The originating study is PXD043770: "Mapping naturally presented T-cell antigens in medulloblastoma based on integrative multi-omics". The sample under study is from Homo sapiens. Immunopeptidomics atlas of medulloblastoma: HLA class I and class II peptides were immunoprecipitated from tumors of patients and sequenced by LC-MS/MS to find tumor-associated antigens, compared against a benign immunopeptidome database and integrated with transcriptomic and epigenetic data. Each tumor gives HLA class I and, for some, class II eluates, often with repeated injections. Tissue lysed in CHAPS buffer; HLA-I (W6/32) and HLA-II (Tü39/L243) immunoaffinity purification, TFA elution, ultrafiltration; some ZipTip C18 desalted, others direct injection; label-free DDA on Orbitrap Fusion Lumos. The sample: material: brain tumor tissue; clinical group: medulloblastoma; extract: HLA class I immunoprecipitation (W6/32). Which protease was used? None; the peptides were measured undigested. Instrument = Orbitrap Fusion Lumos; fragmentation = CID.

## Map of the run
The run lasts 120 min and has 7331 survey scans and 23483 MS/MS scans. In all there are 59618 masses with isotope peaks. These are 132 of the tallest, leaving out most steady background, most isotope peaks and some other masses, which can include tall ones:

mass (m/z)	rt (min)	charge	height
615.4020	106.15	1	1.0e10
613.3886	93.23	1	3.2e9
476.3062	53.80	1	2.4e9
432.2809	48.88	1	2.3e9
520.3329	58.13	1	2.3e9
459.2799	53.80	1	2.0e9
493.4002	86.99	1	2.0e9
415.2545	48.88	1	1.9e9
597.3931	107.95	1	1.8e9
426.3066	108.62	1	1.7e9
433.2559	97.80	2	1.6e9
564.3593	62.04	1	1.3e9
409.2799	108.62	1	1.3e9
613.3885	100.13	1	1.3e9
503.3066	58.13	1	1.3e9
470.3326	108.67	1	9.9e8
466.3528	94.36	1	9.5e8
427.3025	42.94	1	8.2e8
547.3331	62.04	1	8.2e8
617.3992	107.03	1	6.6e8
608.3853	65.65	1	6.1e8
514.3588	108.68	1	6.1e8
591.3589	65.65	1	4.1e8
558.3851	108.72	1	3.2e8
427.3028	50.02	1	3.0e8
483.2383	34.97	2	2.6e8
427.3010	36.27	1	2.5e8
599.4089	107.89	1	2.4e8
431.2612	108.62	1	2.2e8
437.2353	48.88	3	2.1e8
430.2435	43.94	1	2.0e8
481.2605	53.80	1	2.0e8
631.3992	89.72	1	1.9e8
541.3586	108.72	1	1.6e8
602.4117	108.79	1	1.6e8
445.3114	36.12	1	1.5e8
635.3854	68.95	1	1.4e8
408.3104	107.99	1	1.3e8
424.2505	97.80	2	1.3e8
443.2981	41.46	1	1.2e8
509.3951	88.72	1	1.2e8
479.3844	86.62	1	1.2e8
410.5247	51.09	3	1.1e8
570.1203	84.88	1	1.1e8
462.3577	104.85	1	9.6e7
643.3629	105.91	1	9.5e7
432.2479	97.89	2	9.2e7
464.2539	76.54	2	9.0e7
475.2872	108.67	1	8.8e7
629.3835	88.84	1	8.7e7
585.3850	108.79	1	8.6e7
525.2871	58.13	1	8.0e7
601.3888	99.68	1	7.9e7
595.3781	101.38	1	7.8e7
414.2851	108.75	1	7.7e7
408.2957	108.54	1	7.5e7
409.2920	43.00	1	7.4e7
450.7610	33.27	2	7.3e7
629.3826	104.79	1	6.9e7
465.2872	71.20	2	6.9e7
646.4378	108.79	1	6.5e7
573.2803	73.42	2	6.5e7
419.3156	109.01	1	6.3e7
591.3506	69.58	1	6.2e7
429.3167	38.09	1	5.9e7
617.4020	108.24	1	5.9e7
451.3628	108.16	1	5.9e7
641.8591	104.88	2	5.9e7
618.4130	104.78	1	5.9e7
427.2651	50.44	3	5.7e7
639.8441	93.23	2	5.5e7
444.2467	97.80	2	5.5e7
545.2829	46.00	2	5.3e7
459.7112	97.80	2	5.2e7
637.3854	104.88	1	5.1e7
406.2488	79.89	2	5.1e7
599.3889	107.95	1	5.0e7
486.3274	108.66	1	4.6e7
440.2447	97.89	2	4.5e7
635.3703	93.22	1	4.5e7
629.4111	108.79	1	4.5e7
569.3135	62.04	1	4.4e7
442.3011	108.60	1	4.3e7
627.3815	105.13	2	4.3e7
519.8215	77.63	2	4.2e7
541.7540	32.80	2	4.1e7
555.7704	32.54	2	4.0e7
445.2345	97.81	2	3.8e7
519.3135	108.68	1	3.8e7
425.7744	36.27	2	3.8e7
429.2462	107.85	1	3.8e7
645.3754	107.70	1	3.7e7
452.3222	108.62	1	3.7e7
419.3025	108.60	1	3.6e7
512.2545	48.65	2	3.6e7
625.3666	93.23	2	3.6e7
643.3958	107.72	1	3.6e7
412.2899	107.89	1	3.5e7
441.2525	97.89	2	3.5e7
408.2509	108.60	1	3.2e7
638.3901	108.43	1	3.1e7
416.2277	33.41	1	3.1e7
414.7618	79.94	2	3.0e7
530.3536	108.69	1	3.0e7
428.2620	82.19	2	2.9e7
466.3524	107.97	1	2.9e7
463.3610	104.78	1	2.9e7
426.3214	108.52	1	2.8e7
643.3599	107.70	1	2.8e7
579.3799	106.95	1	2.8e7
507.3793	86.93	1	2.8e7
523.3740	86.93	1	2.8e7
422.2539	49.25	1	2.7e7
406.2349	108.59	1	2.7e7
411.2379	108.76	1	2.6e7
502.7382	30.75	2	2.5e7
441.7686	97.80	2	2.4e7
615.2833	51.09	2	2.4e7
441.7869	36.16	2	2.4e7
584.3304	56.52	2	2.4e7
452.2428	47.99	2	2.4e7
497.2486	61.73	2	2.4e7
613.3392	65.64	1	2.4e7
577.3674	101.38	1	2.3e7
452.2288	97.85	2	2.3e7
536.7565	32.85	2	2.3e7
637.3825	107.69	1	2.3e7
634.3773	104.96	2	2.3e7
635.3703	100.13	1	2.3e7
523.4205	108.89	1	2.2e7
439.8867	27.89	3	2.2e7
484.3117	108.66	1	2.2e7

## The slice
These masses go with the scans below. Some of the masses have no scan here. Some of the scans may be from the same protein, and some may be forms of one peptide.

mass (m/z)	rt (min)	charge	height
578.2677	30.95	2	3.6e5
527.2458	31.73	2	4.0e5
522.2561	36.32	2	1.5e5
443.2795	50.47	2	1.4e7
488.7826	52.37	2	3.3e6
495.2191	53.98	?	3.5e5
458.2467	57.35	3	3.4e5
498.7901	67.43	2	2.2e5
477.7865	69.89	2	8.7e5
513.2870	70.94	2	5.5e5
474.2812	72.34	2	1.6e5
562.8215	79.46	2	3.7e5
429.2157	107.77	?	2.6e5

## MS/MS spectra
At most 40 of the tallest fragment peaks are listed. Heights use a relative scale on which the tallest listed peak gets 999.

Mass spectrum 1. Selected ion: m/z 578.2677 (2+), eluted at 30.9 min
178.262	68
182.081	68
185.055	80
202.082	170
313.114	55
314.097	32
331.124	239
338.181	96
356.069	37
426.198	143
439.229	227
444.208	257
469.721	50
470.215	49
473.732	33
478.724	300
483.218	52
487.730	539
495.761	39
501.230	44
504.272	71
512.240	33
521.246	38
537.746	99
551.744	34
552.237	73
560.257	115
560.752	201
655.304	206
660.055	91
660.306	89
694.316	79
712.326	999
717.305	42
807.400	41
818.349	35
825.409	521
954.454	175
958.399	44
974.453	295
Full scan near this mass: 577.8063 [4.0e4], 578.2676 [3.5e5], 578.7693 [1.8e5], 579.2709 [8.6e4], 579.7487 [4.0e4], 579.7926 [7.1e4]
Assigned peaks:
182.08  y1 +Y
338.18  y2 +R
439.23  y3 +T
655.30  y5 +SE
712.33  y6 +G
825.41  y7 +L
954.45  y8 +E
521.25  y9++ +S
202.08  b2 +NS
331.12  b3 +E
444.21  b4 +L
501.23  b5 +G
717.31  b7 +SE
818.35  b8 +T
974.45  b9 +R
487.73  b9++
694.32  y6-H2O
807.40  y7-H2O
512.24  y9-H2O++
185.06  b2-NH3
313.11  b3-H2O
314.10  b3-NH3
426.20  b4-H2O
483.22  b5-H2O
478.72  b9-H2O++
Shortlist:
1. NSELGSETRY: 0.99
From: YY1-associated protein 1 (YY1AP1, Q9H869)

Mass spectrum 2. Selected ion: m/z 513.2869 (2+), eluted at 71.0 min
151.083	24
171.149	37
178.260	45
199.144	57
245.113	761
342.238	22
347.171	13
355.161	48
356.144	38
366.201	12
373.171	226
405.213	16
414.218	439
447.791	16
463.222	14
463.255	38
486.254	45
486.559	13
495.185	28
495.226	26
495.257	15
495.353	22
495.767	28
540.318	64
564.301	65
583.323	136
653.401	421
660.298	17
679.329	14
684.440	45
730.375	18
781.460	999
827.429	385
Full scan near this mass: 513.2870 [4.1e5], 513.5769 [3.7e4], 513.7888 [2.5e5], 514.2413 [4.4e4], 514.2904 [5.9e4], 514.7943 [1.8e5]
Assigned peaks:
245.11  y2 +PE
373.17  y3 +Q
486.25  y4 +L
730.38  y6 +PF
827.43  y7 +P
199.14  b2 +VV
540.32  b5 +PPF
653.40  b6 +L
781.46  b7 +Q
355.16  y3-H2O
356.14  y3-NH3
171.15  a2
583.32  PPFLQ internal
Shortlist:
1. VVPPFLQPE: 0.99
From: Beta-casein (CSN2, P02666, Bos taurus), a common contaminant

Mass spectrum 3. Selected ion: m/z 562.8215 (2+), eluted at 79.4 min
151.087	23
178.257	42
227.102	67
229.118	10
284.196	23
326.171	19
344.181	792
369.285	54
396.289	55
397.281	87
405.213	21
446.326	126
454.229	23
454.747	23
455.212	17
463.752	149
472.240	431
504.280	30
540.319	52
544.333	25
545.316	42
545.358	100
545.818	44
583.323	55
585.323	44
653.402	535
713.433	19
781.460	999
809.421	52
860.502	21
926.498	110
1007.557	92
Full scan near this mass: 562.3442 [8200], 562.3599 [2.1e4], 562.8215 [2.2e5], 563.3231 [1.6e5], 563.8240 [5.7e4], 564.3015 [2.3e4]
Against scan 2, the neutral mass is about 99.07 Da heavier. Shared peaks include scan 2's b5, b6 and b7. Shifted by that mass: that scan's y2 to 344.18 (y3 here), y3 to 472.24 (y4 here), y4 to 585.32 (y5 here), y7 to 926.50 (y8 here).
Assigned peaks:
344.18  y3 +PEV
472.24  y4 +Q
585.32  y5 +L
926.50  y8 +PPF
540.32  b5
653.40  b6 +L
781.46  b7 +Q
1007.56  b9 +PE
229.12  y2-H2O
326.17  y3-H2O
454.23  y4-H2O
455.21  y4-NH3
860.50  b8-H2O
227.10  PE internal
583.32  PPFLQ internal
Shortlist:
1. VVPPFLQPEV: 0.99
From: Beta-casein (CSN2, P02666, Bos taurus), a common contaminant

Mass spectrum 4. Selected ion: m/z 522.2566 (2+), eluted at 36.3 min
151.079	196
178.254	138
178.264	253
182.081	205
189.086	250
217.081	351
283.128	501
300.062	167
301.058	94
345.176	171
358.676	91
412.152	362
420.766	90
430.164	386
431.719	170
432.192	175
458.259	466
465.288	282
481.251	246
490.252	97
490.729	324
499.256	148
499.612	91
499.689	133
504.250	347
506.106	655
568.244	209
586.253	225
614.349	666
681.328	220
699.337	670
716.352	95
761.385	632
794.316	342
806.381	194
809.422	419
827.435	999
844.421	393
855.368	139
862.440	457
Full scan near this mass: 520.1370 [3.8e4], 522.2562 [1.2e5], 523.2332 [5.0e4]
Assigned peaks:
182.08  y1 +Y
283.13  y2 +T
430.16  y3 +M(+15.99)
586.25  y5 +GV
699.34  y6 +L
827.44  y7 +K
217.08  b2 +SE
345.18  b3 +K
458.26  b4 +L
614.35  b6 +GV
761.39  b7 +M(+15.99)
862.44  b8 +T
431.72  b8++
412.15  y3-H2O
568.24  y5-H2O
681.33  y6-H2O
809.42  y7-H2O
844.42  b8-H2O
189.09  a2
Shortlist:
1. SEKLGVM(+15.99)TY: 0.99
From: ATP-dependent zinc metalloprotease YME1L1 (YME1L1, Q96TA2)

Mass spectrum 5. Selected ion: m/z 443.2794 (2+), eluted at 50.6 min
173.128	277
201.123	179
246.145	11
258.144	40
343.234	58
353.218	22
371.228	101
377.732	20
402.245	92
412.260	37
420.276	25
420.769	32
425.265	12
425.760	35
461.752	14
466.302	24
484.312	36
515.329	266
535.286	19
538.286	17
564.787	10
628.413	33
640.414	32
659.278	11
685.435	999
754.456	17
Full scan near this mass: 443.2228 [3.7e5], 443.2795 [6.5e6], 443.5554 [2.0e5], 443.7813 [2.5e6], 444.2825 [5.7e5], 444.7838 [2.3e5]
Assigned peaks:
246.15  y2 +NL
402.25  y3 +R
515.33  y4 +I
628.41  y5 +L
685.44  y6 +G
201.12  b2 +TV
258.14  b3 +G
371.23  b4 +L
484.31  b5 +I
640.41  b6 +R
754.46  b7 +N
377.73  b7++
353.22  b4-H2O
466.30  b5-H2O
173.13  a2
343.23  a4
Shortlist:
1. TVGLIRNL: 0.95
From: Catenin beta-1 (CTNNB1, P35222)

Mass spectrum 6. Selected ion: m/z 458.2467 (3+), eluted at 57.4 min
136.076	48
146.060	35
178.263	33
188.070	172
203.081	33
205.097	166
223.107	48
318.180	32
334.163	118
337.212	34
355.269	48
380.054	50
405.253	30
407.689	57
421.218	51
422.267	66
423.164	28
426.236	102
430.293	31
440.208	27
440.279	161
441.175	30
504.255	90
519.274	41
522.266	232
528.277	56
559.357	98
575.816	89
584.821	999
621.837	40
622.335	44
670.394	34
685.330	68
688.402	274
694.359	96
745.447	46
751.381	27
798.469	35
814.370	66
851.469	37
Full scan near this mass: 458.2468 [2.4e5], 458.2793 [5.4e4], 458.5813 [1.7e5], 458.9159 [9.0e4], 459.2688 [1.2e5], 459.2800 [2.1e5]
Assigned peaks:
205.10  y1 +W
318.18  y2 +L
559.36  y4 +KL
688.40  y5 +E
851.47  y6 +Y
426.24  y6++
421.22  b3 +RTY
522.27  b4 +T
685.33  b5 +Y
814.37  b6 +E
407.69  b6++
528.28  b8++ +KL
584.82  b9++ +L
670.39  y5-H2O
504.26  b4-H2O
334.16  b5-H2O++
519.27  b8-H2O++
575.82  b9-H2O++
355.27  KLL internal
136.08  imm(Y)
Shortlist:
1. RTYTYEKLLW: 0.99
From: Catenin beta-1 (CTNNB1, P35222)

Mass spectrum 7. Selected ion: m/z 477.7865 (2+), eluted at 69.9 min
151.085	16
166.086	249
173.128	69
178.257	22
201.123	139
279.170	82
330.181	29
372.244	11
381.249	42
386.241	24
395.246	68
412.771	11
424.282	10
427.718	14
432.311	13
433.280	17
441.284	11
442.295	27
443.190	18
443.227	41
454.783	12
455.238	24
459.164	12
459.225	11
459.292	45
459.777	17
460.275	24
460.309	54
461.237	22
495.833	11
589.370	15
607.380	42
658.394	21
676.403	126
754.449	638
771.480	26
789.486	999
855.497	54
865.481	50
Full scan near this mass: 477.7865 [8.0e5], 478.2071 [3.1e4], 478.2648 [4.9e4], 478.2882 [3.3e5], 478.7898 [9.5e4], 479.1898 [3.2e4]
Assigned peaks:
166.09  y1 +F
279.17  y2 +L
607.38  y5 +KSI
754.45  y6 +F
855.50  y7 +T
201.12  b2 +VT
676.40  b6
789.49  b7 +L
395.25  b7++
589.37  y5-H2O
330.18  b3-H2O
658.39  b6-H2O
771.48  b7-H2O
386.24  b7-H2O++
173.13  a2
Shortlist:
1. VTFKSILF: 0.98
From: Endoplasmin (HSP90B1, P14625) (or a close relative)

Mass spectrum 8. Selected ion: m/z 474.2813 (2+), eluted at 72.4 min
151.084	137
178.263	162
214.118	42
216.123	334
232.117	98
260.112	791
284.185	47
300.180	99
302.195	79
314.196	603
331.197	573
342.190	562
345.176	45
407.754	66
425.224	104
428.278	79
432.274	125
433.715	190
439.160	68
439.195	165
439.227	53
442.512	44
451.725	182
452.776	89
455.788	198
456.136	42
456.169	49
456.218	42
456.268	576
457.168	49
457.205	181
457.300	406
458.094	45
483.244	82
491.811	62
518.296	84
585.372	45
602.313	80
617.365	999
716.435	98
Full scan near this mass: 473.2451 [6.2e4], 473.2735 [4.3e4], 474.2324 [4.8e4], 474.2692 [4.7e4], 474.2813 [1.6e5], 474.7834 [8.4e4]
Assigned peaks:
331.20  y3 +VNV
518.30  b5
617.37  b6 +V
716.44  b7 +V
214.12  y2-H2O
Shortlist:
1. ALYVAVVNV: 0.90
From: BOS complex subunit TMEM147 (TMEM147, Q9BVK8)

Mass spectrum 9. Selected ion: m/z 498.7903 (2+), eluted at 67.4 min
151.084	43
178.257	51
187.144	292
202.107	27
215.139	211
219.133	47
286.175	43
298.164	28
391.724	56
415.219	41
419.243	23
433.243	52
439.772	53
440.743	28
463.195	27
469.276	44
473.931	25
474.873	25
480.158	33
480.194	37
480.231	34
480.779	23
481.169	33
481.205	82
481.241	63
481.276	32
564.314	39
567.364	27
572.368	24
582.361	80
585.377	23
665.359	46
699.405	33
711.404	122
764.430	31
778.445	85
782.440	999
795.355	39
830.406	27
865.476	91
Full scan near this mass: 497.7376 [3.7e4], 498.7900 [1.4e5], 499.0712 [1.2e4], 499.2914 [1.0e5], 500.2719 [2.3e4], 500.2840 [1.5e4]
Assigned peaks:
219.13  y2 +SL
469.28  y4 +HI
582.36  y5 +L
711.40  y6 +E
782.44  y7 +A
391.72  y7++
215.14  b2 +TL
286.18  b3 +A
415.22  b4 +E
665.36  b6 +LH
778.45  b7 +I
865.48  b8 +S
433.24  b8++
764.43  y7-H2O
187.14  a2
Shortlist:
1. TLAELHISL: 0.99
From: Protein NLRC5 (NLRC5, Q86WI3)

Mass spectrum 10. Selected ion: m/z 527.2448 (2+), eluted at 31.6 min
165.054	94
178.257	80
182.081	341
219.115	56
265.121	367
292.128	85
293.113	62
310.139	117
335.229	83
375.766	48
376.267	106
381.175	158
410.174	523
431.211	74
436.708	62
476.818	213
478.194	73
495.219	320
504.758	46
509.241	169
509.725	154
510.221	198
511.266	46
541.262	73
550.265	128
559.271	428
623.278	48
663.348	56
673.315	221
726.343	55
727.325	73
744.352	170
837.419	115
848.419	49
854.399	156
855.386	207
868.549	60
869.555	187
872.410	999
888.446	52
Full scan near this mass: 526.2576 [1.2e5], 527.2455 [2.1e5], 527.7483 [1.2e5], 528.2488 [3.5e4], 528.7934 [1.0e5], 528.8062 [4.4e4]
Assigned peaks:
182.08  y1 +Y
310.14  y2 +Q
381.18  y3 +A
495.22  y4 +N
623.28  y5 +Q
431.21  b4
559.27  b5 +Q
673.32  b6 +N
744.35  b7 +A
872.41  b8 +Q
292.13  y2-H2O
293.11  y2-NH3
478.19  y4-NH3
541.26  b5-H2O
726.34  b7-H2O
727.33  b7-NH3
854.40  b8-H2O
855.39  b8-NH3
Shortlist:
1. LTDTQNAQY: 0.99
From: Exophilin-5 (EXPH5, Q8NEV8)

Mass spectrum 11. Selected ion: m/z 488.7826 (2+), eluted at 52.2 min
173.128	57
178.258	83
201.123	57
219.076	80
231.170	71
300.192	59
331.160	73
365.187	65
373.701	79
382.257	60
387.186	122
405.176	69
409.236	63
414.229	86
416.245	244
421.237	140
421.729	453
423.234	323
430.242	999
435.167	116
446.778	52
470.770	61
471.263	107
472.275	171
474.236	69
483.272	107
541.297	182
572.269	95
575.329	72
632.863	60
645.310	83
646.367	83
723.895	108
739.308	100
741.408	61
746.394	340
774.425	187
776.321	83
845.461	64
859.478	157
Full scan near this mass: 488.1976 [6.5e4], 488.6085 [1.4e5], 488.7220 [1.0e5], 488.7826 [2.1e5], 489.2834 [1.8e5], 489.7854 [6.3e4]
Assigned peaks:
575.33  b5
646.37  b6 +A
774.43  b7 +Q
845.46  b8 +A
423.23  b8++
414.23  b8-H2O++
Shortlist:
1. SRAFLAQAL: 0.80
2. LHVQPAQAL: 0.05
From: Transmembrane protein 33 (TMEM33, P57088), if the peptide is right

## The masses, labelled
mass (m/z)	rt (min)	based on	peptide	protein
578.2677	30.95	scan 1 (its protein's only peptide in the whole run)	NSELGSETRY	YY1AP1 (rests on one peptide)
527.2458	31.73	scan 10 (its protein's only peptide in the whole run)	LTDTQNAQY	EXPH5 (rests on one peptide)
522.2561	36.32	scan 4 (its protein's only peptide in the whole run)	SEKLGVM(+15.99)TY	YME1L1 (rests on one peptide)
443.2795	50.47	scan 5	TVGLIRNL	CTNNB1
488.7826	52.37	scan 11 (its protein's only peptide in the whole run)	SRAFLAQAL (uncertain)	TMEM33, if the peptide is right (rests on one peptide)
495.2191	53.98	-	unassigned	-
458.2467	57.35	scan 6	RTYTYEKLLW	CTNNB1
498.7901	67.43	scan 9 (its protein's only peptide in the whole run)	TLAELHISL	NLRC5 (rests on one peptide)
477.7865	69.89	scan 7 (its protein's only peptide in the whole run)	VTFKSILF	HSP90B1 (or a close relative) (rests on one peptide)
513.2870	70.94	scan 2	VVPPFLQPE	CSN2 of Bos taurus, a contaminant
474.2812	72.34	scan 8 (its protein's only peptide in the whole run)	ALYVAVVNV	TMEM147 (rests on one peptide)
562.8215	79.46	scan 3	VVPPFLQPEV	CSN2 of Bos taurus, a contaminant
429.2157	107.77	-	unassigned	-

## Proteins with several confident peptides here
- Scans 2 and 3: 2 peptides of Beta-casein (CSN2, P02666, Bos taurus), a common contaminant. These scans cover residues 98-107 of its 224 residues.
- Scans 5 and 6: 2 peptides of Catenin beta-1 (CTNNB1, P35222). These scans cover residues 329-338 and 510-517 of its 781 residues.